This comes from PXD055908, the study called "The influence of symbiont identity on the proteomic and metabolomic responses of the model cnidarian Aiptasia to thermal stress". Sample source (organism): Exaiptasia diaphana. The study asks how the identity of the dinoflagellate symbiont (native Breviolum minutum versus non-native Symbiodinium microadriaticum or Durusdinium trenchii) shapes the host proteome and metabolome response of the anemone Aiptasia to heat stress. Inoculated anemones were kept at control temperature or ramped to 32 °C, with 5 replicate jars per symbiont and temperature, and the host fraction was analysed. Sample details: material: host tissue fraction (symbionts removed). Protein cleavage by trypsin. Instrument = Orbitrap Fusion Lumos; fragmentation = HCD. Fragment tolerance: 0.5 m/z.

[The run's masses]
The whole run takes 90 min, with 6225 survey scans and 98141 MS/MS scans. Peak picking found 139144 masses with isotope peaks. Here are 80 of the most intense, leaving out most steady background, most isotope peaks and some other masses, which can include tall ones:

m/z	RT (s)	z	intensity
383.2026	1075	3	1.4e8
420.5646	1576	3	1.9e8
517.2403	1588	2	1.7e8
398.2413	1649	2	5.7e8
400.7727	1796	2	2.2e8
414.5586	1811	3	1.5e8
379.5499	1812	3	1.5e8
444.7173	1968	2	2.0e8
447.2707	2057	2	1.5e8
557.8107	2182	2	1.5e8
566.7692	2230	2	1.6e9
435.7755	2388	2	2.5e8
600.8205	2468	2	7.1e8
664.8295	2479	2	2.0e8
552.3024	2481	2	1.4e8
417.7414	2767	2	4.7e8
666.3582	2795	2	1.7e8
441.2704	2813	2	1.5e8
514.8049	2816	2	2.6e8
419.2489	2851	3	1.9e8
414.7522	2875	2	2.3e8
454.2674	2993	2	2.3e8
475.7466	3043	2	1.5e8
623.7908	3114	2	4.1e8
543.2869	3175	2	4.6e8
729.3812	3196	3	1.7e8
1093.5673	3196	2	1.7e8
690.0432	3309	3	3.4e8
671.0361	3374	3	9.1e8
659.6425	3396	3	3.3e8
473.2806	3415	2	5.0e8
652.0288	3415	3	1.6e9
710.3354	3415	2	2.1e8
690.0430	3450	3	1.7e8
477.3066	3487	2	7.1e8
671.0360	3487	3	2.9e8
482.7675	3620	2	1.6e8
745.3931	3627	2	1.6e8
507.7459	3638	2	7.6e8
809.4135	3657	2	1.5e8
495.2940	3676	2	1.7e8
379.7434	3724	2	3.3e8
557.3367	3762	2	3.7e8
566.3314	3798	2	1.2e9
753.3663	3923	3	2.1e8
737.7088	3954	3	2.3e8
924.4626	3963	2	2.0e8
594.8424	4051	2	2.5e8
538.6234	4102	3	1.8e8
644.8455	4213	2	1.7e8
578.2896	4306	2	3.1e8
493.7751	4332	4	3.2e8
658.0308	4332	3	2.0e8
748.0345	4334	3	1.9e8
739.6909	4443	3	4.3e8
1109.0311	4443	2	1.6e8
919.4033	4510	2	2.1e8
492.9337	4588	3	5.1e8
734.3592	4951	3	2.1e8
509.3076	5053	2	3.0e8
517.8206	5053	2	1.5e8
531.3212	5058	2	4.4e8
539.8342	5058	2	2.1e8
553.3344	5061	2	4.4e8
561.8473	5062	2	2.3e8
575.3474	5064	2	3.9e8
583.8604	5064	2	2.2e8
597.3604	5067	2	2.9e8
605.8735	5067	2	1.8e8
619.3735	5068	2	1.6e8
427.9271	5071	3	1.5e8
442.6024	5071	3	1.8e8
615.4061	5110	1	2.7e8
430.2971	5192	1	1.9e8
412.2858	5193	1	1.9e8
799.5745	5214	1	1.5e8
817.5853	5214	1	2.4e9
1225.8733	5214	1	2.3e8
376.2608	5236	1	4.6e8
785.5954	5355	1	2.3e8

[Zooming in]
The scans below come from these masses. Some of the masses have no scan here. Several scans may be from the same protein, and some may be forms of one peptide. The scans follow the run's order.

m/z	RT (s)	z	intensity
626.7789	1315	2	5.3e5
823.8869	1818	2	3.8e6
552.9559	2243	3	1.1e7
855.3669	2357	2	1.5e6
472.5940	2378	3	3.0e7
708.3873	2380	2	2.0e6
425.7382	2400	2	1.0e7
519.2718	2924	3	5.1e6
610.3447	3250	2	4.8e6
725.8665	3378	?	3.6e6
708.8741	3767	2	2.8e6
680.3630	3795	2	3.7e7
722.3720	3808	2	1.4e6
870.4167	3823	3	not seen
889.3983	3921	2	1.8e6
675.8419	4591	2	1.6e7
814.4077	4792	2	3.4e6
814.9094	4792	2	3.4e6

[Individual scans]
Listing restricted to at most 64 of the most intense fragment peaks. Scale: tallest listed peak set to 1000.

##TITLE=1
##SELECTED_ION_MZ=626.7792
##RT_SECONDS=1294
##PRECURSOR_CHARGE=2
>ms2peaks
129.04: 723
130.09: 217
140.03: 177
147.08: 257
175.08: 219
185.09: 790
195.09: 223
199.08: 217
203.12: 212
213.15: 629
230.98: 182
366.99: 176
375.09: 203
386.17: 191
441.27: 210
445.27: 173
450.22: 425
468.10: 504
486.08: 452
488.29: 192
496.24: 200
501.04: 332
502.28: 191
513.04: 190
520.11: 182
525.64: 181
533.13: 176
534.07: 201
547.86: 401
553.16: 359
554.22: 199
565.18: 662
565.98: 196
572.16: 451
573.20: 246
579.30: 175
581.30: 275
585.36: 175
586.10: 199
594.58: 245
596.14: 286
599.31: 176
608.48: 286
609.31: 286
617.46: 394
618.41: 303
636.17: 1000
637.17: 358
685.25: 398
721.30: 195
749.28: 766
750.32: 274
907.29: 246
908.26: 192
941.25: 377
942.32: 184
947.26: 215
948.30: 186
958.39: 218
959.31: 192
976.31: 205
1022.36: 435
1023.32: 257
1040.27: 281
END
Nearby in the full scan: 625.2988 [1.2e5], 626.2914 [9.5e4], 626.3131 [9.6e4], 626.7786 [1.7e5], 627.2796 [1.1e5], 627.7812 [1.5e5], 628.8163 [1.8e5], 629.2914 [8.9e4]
Suggested sequence: ETDGTLADM[+15.9949]QR
Estimated probability: 99%
Other contenders: nothing close
From: Uncharacterized protein (A0A913WUE9)
Fragment matches: 175.08: y1, 450.22: y3, 565.18: y4, 636.17: y5, 749.28: y6, 907.29: y8, 1022.36: y9, 230.98: b2, 486.08: b5-H2O, 203.12: a2, 375.09: a4 or y6++, 617.46: precursor-H2O++, 565.98: y4 M+1, 637.17: y5 M+1, 750.32: y6 M+1, 1023.32: y9 M+1

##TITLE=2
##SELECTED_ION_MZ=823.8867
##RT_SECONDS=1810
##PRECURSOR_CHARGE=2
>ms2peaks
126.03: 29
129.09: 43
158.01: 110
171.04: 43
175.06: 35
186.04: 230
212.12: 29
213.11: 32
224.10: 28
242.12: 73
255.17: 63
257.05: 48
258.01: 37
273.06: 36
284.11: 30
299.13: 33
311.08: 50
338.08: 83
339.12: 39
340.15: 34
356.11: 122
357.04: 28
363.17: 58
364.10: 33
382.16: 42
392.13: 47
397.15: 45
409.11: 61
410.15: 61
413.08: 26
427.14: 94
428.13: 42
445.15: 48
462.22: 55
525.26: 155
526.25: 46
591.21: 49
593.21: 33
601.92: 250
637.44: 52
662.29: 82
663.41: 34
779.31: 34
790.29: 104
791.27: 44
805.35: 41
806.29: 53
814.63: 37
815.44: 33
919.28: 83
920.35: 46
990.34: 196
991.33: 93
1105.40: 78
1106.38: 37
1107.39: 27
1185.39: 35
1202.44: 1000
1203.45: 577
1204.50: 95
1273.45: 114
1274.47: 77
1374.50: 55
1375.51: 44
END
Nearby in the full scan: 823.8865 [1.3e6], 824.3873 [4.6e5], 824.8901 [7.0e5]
Suggested sequence: NASTAPDAEQAEVTSR
Estimated probability: 99%
Other contenders: nothing close
From: carbonyl reductase (NADPH) (A0A913Y6R0)
Fragment matches: 175.06: y1, 363.17: y3, 462.22: y4, 591.21: y5, 662.29: y6, 790.29: y7, 919.28: y8, 990.34: y9, 1105.40: y10, 1202.44: y11, 601.92: y11++, 1273.45: y12, 1374.50: y13, 186.04: b2, 273.06: b3, 1185.39: b12, 356.11: b4-H2O, 427.14: b5-H2O, 525.26: b6-NH3, 158.01: a2 or y1-NH3, 526.25: b6-NH3 M+1, 663.41: y6 M+1, 791.27: y7 M+1, 920.35: y8 M+1, 991.33: y9 M+1, 1106.38: y10 M+1, 1203.45: y11 M+1, 1274.47: y12 M+1, 1375.51: y13 M+1

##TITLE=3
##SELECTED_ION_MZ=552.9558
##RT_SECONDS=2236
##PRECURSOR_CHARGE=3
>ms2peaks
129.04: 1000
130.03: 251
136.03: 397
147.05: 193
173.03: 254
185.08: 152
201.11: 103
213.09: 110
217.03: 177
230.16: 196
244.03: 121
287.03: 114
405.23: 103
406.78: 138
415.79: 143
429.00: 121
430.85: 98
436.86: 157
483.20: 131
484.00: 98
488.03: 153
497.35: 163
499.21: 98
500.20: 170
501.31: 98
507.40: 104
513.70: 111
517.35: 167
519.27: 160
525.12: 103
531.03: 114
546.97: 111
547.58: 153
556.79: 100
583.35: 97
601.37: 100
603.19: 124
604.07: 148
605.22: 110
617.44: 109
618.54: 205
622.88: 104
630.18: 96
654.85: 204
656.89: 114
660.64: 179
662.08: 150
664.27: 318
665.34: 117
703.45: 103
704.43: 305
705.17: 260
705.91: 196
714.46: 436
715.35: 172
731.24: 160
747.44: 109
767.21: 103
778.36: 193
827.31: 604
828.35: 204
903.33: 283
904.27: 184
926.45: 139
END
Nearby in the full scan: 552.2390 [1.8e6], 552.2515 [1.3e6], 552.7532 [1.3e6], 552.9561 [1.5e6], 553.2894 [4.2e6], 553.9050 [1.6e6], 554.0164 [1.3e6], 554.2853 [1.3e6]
Suggested sequence: TKEEDKVYFEQLK
Estimated probability: 99%
Other contenders: nothing close
From: ADF-H domain-containing protein (A0A913YCE6)
Fragment matches: 147.05: y1, 517.35: y4, 664.27: y5, 827.31: y6, 926.45: y7, 714.46: y11++, 778.36: y12++, 230.16: b2, 603.19: b5, 731.24: b6, 415.79: b7++, 497.35: b8++, 129.04: y1-H2O, 499.21: y4-H2O, 500.20: y4-NH3, 213.09: b2-NH3, 136.03: immonium Y, 665.34: y5 M+1, 828.35: y6 M+1

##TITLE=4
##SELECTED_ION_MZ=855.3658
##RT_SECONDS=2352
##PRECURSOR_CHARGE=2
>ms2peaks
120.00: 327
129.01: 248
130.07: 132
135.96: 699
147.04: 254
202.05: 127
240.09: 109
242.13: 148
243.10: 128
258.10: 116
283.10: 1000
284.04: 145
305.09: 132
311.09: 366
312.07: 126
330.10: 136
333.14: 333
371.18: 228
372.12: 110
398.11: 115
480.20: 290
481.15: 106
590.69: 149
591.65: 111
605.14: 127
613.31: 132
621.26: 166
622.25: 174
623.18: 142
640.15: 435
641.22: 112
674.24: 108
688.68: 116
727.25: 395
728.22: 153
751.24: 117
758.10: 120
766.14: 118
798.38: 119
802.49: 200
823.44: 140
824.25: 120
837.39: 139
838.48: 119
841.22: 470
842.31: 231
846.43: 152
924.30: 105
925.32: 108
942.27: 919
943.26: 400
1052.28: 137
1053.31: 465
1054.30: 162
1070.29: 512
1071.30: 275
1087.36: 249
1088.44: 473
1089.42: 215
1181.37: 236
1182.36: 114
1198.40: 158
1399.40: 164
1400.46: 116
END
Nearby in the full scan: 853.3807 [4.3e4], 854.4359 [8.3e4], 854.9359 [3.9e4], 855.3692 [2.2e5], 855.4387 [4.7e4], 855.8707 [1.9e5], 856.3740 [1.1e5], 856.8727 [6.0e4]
Suggested sequence: YFSNQQTNSC[+57.0215]FGEK
Estimated probability: 99%
Other contenders: nothing close
From: Uncharacterized protein (A0A913WXL2)
Fragment matches: 147.04: y1, 333.14: y3, 480.20: y4, 727.25: y6, 841.22: y7, 942.27: y8, 1198.40: y10, 1399.40: y12, 311.09: b2, 398.11: b3, 129.01: y1-H2O, 258.10: y2-H2O, 924.30: y8-H2O, 1181.37: y10-NH3, 751.24: b6-NH3, 1052.28: b9-H2O, 283.10: a2, 622.25: y5-H2O or b5-H2O, 640.15: y5 or b5, 1053.31: b9-NH3 or y9-NH3, 1070.29: y9 or b9, 846.43: precursor-H2O++, 120.00: immonium F, 481.15: y4 M+1, 728.22: y6 M+1, 842.31: y7 M+1, 943.26: y8 M+1, 1182.36: y10-NH3 M+1, 1400.46: y12 M+1

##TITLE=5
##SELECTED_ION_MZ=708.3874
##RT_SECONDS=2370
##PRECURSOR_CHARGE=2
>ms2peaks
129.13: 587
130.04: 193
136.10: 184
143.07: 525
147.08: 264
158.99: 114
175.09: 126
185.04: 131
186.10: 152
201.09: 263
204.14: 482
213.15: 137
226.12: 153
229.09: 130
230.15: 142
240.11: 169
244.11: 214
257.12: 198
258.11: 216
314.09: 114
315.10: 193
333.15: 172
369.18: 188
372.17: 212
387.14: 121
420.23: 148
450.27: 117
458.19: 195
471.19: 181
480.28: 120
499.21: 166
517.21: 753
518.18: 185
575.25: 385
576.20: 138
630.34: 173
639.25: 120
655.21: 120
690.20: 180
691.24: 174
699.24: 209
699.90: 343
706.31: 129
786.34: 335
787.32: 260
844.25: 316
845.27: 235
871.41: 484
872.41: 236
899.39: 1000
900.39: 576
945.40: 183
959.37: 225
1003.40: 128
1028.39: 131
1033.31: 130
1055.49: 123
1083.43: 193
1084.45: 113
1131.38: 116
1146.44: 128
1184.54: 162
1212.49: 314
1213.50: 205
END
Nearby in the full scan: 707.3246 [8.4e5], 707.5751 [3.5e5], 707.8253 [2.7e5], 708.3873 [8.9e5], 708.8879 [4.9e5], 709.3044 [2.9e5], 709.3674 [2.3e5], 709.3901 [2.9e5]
Suggested sequence: LSNRPAFLPSEGK
Estimated probability: 99%
Other contenders: nothing close
From: Uncharacterized protein (A0A913WUE9)
Fragment matches: 147.08: y1, 204.14: y2, 333.15: y3, 420.23: y4, 517.21: y5, 630.34: y6, 945.40: y9, 201.09: b2, 315.10: b3, 471.19: b4, 639.25: b6, 786.34: b7, 899.39: b8, 1212.49: b11, 129.13: y1-H2O, 186.10: y2-H2O, 499.21: y5-H2O, 699.24: precursor-H2O++, 518.18: y5 M+1, 900.39: b8 M+1, 1213.50: b11 M+1

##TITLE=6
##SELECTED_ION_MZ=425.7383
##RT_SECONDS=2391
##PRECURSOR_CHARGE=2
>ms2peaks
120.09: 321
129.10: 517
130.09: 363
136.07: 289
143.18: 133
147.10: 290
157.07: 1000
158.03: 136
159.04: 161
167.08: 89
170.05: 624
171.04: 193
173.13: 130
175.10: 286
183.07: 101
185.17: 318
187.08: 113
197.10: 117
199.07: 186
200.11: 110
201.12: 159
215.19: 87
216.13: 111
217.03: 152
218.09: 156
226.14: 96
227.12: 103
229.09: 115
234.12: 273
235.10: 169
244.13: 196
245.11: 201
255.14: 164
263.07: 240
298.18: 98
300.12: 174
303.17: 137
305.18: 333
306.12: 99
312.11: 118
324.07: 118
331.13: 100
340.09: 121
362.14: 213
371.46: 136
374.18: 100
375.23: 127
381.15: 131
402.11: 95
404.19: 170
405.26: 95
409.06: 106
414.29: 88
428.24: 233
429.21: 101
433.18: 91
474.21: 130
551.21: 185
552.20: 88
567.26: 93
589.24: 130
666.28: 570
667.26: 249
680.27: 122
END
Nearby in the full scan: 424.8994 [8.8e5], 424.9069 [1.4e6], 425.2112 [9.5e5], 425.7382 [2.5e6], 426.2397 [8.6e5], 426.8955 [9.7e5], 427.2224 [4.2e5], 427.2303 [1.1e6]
Suggested sequence: ALDFVASK
Estimated probability: 90%
Other contenders: nothing close
From: Uncharacterized protein (A0A913WUE9)
Fragment matches: 147.10: y1, 234.12: y2, 305.18: y3, 404.19: y4, 551.21: y5, 666.28: y6, 185.17: b2, 300.12: b3, 129.10: y1-H2O, 216.13: y2-H2O, 167.08: b2-H2O, 157.07: a2, 120.09: immonium F, 552.20: y5 M+1, 667.26: y6 M+1

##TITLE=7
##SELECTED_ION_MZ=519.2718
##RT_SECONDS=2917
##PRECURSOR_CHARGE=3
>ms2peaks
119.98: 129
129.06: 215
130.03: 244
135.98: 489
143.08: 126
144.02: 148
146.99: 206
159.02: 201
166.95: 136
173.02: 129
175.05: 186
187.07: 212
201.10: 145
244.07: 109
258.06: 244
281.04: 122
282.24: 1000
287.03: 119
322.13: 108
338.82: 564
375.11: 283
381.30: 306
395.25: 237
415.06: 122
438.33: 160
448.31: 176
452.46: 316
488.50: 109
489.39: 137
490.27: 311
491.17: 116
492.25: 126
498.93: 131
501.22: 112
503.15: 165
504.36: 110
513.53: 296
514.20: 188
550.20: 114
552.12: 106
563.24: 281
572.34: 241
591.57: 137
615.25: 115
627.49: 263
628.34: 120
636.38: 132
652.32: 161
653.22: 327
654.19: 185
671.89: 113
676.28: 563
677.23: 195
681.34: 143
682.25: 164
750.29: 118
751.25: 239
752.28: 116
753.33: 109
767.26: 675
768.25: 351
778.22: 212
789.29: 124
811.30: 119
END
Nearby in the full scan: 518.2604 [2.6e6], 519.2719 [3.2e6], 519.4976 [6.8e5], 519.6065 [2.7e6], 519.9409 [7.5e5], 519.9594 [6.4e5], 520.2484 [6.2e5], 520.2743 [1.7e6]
Suggested sequence: H[+57.0215]RPDLINYDSLR
Estimated probability: 55%
Other contenders: [+57.0215]-HRPDLINYDSLR - 25%; HRPD[+57.0215]LINYDSLR - 10%
From: Uncharacterized protein (A0A913WUE9)
Fragment matches (best match): 175.05: y1, 375.11: y3, 490.27: y4, 653.22: y5, 767.26: y6, 681.34: y11++, 563.24: b4, 282.24: b4++, 676.28: b5, 338.82: b5++, 789.29: b6, 395.25: b6++, 452.46: b7++, 513.53: precursor-H2O+++, 135.98: immonium Y, 491.17: y4 M+1, 654.19: y5 M+1, 677.23: b5 M+1, 768.25: y6 M+1

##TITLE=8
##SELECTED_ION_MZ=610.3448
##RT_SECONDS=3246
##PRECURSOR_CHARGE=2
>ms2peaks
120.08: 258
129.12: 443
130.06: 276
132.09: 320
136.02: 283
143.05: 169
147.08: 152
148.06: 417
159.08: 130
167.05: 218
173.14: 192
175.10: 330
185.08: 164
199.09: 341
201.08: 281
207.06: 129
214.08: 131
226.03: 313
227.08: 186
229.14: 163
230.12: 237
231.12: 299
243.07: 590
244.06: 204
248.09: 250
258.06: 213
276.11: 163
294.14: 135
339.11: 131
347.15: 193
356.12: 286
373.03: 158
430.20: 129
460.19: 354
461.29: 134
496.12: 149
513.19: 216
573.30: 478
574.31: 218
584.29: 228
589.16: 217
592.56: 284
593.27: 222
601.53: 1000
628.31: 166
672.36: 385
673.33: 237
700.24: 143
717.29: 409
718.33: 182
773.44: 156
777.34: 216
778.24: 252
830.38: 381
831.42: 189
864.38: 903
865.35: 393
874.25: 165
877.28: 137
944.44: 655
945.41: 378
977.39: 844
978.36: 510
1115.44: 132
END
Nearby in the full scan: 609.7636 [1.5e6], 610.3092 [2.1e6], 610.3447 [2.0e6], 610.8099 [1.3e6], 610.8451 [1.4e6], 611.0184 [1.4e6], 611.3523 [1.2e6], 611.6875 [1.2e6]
Suggested sequence: QFNGTVILTAR
Estimated probability: 99%
Other contenders: nothing close
From: carbonyl reductase (NADPH) (A0A913Y6R0)
Fragment matches: 175.10: y1, 347.15: y3, 460.19: y4, 573.30: y5, 672.36: y6, 773.44: y7, 830.38: y8, 944.44: y9, 276.11: b2, 258.06: b2-H2O, 373.03: b3-NH3, 248.09: a2, 601.53: precursor-H2O++, 120.08: immonium F, 461.29: y4 M+1, 574.31: y5 M+1, 831.42: y8 M+1, 945.41: y9 M+1

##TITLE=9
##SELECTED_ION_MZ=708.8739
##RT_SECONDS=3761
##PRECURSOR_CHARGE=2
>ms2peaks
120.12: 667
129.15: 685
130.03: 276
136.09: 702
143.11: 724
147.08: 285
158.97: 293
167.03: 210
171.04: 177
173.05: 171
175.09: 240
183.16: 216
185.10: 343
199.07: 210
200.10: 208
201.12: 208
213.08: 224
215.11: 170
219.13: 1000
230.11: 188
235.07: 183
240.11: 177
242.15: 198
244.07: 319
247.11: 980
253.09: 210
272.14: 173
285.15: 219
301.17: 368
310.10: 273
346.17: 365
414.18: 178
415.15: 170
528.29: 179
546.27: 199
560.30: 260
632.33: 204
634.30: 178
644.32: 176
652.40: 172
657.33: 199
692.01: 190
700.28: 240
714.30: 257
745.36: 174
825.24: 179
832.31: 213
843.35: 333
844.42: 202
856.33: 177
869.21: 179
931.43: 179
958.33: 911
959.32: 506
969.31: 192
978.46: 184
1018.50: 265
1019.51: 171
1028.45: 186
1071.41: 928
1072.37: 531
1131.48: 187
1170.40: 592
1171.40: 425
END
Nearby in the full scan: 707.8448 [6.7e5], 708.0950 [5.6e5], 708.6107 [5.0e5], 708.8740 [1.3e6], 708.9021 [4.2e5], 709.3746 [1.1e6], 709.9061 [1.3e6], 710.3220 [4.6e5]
Suggested sequence: FVVLDE[+57.0215]ENLGPK
Estimated probability: 40%
Other contenders: FVVLDEE[+57.0215]NLGPK - 35%
From: ADF-H domain-containing protein (A0A913YCE6), if the peptide is right
Fragment matches (best match): 147.08: y1, 244.07: y2, 301.17: y3, 414.18: y4, 528.29: y5, 657.33: y6, 843.35: y7, 958.33: y8, 1071.41: y9, 1170.40: y10, 247.11: b2, 346.17: b3, 219.13: a2, 546.27: a5, 844.42: y7 M+1, 959.32: y8 M+1, 1072.37: y9 M+1, 1171.40: y10 M+1

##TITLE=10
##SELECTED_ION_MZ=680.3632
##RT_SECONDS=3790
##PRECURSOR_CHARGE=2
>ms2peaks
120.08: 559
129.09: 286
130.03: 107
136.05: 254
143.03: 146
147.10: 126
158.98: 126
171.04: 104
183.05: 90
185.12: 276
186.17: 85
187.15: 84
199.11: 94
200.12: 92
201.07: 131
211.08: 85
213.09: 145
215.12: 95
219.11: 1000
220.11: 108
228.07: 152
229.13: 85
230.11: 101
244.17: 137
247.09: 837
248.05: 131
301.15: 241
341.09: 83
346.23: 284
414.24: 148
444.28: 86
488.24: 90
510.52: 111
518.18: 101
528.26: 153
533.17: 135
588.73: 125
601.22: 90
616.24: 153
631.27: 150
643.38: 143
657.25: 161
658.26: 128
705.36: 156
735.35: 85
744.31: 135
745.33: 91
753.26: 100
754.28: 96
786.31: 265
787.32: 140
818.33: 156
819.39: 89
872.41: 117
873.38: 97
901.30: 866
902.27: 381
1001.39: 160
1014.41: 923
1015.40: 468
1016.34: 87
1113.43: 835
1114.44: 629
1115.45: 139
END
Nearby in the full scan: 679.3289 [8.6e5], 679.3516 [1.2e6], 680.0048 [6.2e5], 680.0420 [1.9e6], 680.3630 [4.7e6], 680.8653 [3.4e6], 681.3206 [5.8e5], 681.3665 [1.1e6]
Suggested sequence: FVVLDEENLGPK
Estimated probability: 99%
Other contenders: nothing close
From: ADF-H domain-containing protein (A0A913YCE6)
Fragment matches: 147.10: y1, 244.17: y2, 301.15: y3, 414.24: y4, 528.26: y5, 657.25: y6, 786.31: y7, 901.30: y8, 1014.41: y9, 1113.43: y10, 247.09: b2, 346.23: b3, 129.09: y1-H2O, 219.11: a2, 787.32: y7 M+1, 902.27: y8 M+1, 1015.40: y9 M+1, 1114.44: y10 M+1

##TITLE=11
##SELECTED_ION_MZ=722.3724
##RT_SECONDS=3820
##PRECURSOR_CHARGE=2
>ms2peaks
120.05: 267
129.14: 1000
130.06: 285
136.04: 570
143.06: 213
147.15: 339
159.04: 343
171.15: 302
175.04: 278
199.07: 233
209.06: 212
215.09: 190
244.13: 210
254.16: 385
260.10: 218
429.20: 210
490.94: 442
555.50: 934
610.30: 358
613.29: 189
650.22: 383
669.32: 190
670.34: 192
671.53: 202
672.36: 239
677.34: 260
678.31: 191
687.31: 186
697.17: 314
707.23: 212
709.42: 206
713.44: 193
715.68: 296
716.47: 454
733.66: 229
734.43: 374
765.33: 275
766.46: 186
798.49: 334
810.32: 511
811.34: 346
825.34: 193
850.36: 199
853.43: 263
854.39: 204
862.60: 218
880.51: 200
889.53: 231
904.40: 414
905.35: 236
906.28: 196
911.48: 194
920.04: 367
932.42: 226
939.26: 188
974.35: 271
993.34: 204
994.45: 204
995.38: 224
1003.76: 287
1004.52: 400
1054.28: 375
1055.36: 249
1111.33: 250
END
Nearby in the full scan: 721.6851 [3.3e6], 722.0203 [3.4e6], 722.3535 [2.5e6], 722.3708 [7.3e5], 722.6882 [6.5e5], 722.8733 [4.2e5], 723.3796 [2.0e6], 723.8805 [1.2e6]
Suggested sequence: [+57.0215]-VGGQIGELEEDLK
Estimated probability: 10%
Other contenders: VGGQIGELEED[+57.0215]LK - 5%; VGGQIGE[+57.0215]LEEDLK - 5%; VGGQIGELEE[+57.0215]DLK - 5%
From: Uncharacterized protein (A0A913WUE9), if the peptide is right
Fragment matches (best match): 147.15: y1, 260.10: y2, 932.42: y8, 129.14: a1, 713.44: precursor-H2O++

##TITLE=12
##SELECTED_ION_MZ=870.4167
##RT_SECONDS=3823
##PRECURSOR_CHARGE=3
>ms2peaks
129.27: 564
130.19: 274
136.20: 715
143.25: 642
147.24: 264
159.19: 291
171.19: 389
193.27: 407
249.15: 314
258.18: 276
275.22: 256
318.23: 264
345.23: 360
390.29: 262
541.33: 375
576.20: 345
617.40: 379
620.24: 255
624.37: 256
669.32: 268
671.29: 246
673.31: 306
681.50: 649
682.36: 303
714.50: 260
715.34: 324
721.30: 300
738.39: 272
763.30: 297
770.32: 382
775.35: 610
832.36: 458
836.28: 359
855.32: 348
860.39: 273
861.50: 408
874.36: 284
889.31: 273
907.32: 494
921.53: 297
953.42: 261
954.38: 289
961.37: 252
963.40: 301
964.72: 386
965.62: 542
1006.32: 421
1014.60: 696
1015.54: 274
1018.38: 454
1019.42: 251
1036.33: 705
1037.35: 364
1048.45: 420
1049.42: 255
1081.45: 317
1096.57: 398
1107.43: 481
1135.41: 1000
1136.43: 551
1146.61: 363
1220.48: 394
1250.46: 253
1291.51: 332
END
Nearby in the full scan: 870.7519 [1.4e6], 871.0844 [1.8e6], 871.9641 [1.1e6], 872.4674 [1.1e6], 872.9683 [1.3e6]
Suggested sequence: AVM[+15.9949]TYVSSYYHALTSSQQADTAAK
Estimated probability: 99%
Other contenders: nothing close
From: Uncharacterized protein (A0A913WUE9)
Fragment matches: 147.24: y1, 390.29: y4, 576.20: y6, 832.36: y8, 1006.32: y10, 1107.43: y11, 1291.51: y13, 715.34: y14++, 921.53: y17++, 964.72: y18++, 1014.60: y19++, 1146.61: y21++, 171.19: b2, 318.23: b3, 855.32: b8, 1018.38: b9, 889.31: b16++, 953.42: b17++, 1220.48: y12 or y22++, 136.20: immonium Y, 1019.42: b9 M+1

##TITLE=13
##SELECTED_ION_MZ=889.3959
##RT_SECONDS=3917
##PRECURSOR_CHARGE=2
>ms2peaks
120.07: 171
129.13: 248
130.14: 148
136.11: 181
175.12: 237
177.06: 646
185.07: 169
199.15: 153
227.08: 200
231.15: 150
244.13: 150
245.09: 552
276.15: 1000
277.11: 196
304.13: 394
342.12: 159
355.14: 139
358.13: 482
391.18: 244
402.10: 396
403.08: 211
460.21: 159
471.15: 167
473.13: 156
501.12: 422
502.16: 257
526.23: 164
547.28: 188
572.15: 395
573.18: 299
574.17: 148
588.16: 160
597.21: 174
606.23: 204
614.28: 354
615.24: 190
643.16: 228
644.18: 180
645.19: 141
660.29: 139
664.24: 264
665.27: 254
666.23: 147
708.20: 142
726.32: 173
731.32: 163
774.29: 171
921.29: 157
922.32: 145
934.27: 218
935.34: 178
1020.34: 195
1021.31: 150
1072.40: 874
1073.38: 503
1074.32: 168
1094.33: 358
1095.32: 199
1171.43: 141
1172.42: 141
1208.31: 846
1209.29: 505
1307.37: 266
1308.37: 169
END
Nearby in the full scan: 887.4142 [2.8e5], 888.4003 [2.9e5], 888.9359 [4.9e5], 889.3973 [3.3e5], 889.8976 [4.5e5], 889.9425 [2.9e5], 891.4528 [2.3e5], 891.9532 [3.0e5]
Suggested sequence: EDILVNC[+57.0215]C[+57.0215]C[+57.0215]PGWVR
Estimated probability: 99%
Other contenders: nothing close
From: carbonyl reductase (NADPH) (A0A913Y6R0)
Fragment matches: 175.12: y1, 460.21: y3, 614.28: y5, 774.29: y6, 934.27: y7, 1094.33: y8, 1208.31: y9, 1307.37: y10, 245.09: b2, 358.13: b3, 471.15: b4, 597.21: y5-NH3, 227.08: b2-H2O, 615.24: y5 M+1, 1095.32: y8 M+1, 1209.29: y9 M+1, 1308.37: y10 M+1

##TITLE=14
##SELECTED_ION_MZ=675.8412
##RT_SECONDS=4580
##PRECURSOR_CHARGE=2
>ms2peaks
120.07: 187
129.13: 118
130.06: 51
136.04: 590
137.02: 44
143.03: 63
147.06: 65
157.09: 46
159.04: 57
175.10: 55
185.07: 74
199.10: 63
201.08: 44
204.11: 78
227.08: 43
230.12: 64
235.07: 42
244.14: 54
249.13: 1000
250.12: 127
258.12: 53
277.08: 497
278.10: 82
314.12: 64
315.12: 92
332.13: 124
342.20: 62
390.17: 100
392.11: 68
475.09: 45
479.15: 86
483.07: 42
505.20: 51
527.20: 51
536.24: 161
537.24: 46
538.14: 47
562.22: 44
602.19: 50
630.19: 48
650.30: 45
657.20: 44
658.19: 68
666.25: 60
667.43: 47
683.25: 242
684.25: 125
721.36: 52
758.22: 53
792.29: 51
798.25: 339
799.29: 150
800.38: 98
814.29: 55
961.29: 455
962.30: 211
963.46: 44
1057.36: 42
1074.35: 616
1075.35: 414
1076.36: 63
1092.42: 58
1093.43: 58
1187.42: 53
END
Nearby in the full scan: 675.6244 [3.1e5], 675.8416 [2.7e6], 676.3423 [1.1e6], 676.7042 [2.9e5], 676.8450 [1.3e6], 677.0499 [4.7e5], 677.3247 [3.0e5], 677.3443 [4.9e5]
Suggested sequence: YILYDFGFQGK
Estimated probability: 99%
Other contenders: nothing close
From: ADF-H domain-containing protein (A0A913YCE6)
Fragment matches: 147.06: y1, 204.11: y2, 332.13: y3, 479.15: y4, 536.24: y5, 683.25: y6, 342.20: y6++, 798.25: y7, 961.29: y8, 1074.35: y9, 277.08: b2, 390.17: b3, 129.13: y1-H2O, 314.12: y3-H2O, 315.12: y3-NH3, 666.25: y6-NH3, 1057.36: y9-NH3, 650.30: b5-H2O, 1187.42: b10-NH3, 249.13: a2, 120.07: immonium F, 537.24: y5 M+1, 684.25: y6 M+1, 799.29: y7 M+1, 962.30: y8 M+1, 1075.35: y9 M+1

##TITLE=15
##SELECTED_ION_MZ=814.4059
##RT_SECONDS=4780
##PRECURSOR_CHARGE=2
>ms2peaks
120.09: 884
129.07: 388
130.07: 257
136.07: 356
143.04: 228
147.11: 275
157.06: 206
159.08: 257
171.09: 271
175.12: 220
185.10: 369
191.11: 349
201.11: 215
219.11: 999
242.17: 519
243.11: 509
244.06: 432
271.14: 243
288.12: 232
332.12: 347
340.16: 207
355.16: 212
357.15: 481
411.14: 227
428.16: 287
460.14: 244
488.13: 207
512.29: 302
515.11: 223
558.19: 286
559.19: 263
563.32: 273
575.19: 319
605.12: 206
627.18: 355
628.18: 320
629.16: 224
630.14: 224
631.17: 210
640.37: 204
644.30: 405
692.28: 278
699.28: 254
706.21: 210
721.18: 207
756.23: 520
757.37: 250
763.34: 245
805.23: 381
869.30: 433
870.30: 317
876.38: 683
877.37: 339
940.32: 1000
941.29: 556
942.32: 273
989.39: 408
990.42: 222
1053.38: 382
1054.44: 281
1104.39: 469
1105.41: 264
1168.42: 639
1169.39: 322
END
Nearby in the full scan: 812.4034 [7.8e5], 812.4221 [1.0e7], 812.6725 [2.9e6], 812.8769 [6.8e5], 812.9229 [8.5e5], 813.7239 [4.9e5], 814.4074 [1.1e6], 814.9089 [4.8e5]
Suggested sequence: FAIQDIAIEDM[+15.9949]FAK
Estimated probability: 99%
Other contenders: nothing close
From: Uncharacterized protein (A0A913WUE9)
Fragment matches: 147.11: y1, 512.29: y4, 627.18: y5, 756.23: y6, 869.30: y7, 940.32: y8, 1053.38: y9, 1168.42: y10, 219.11: b2, 332.12: b3, 460.14: b4, 575.19: b5, 129.07: y1-H2O, 558.19: b5-NH3, 191.11: a2, 201.11: b2-H2O or y2-NH3, 805.23: precursor-H2O++, 757.37: y6 M+1, 941.29: y8 M+1, 1054.44: y9 M+1, 1169.39: y10 M+1

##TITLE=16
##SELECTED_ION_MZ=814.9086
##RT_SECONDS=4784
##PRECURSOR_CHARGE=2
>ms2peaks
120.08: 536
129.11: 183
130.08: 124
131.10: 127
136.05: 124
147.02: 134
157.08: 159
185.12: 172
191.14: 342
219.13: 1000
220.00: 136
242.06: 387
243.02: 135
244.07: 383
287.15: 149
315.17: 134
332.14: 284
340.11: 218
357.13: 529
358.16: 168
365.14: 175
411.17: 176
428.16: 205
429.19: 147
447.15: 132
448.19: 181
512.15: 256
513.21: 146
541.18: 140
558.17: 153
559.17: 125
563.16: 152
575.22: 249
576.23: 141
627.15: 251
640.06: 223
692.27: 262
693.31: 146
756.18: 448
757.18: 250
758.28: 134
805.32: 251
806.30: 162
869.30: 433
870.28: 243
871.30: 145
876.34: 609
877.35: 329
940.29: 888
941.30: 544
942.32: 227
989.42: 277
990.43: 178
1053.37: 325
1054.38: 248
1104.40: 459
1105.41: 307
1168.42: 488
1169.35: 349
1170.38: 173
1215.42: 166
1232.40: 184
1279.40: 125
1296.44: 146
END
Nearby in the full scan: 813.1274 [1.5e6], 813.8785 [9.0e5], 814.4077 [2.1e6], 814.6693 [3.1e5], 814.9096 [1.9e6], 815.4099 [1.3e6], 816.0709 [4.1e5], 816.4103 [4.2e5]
Suggested sequence: FAIQDIAIEDM[+15.9949]FAK with an M+1 precursor
Estimated probability: 99%
Other contenders: nothing close
From: Uncharacterized protein (A0A913WUE9)
Fragment matches: 147.02: y1, 365.14: y3, 512.15: y4, 627.15: y5, 756.18: y6, 869.30: y7, 940.29: y8, 1053.37: y9, 1168.42: y10, 1296.44: y11, 219.13: b2, 332.14: b3, 575.22: b5, 558.17: b5-NH3, 191.14: a2, 805.32: precursor-H2O++, 757.18: y6 M+1, 870.28: y7 M+1, 941.30: y8 M+1, 1054.38: y9 M+1, 1169.35: y10 M+1

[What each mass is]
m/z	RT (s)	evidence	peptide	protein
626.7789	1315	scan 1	ETDGTLADM[+15.9949]QR	Uncharacterized protein (A0A913WUE9)
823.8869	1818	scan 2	NASTAPDAEQAEVTSR	carbonyl reductase (NADPH) (A0A913Y6R0)
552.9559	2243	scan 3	TKEEDKVYFEQLK	ADF-H domain-containing protein (A0A913YCE6)
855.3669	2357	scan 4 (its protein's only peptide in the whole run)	YFSNQQTNSC[+57.0215]FGEK	Uncharacterized protein (A0A913WXL2) (rests on one peptide)
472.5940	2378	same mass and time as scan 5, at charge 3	LSNRPAFLPSEGK	Uncharacterized protein (A0A913WUE9)
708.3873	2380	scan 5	LSNRPAFLPSEGK	Uncharacterized protein (A0A913WUE9)
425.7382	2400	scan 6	ALDFVASK	Uncharacterized protein (A0A913WUE9)
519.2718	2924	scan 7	H[+57.0215]RPDLINYDSLR (site uncertain)	Uncharacterized protein (A0A913WUE9)
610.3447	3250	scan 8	QFNGTVILTAR	carbonyl reductase (NADPH) (A0A913Y6R0)
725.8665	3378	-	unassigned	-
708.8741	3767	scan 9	FVVLDE[+57.0215]ENLGPK (only a guess)	ADF-H domain-containing protein (A0A913YCE6), if the peptide is right
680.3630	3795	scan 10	FVVLDEENLGPK	ADF-H domain-containing protein (A0A913YCE6)
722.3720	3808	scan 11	[+57.0215]-VGGQIGELEEDLK (only a guess)	Uncharacterized protein (A0A913WUE9), if the peptide is right
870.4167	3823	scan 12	AVM[+15.9949]TYVSSYYHALTSSQQADTAAK	Uncharacterized protein (A0A913WUE9)
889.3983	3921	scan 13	EDILVNC[+57.0215]C[+57.0215]C[+57.0215]PGWVR	carbonyl reductase (NADPH) (A0A913Y6R0)
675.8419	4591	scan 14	YILYDFGFQGK	ADF-H domain-containing protein (A0A913YCE6)
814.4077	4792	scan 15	FAIQDIAIEDM[+15.9949]FAK	Uncharacterized protein (A0A913WUE9)
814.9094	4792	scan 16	FAIQDIAIEDM[+15.9949]FAK with an M+1 precursor	Uncharacterized protein (A0A913WUE9)

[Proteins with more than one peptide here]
- Scans 1, 5, 6, 7, 12, 15 and 16: 6 peptides of Uncharacterized protein (A0A913WUE9). These scans cover residues 92-99, 130-143, 182-193, 233-256, 297-307 and 343-355 of its 881 residues. Scan 11 may belong here too.
- Scans 2, 8 and 13: 3 peptides of carbonyl reductase (NADPH) (A0A913Y6R0). These scans cover residues 26-36, 95-110 and 215-228 of its 272 residues.
- Scans 3, 10 and 14: 3 peptides of ADF-H domain-containing protein (A0A913YCE6). These scans cover residues 38-49, 54-66 and 76-86 of its 150 residues. Scan 9 may belong here too.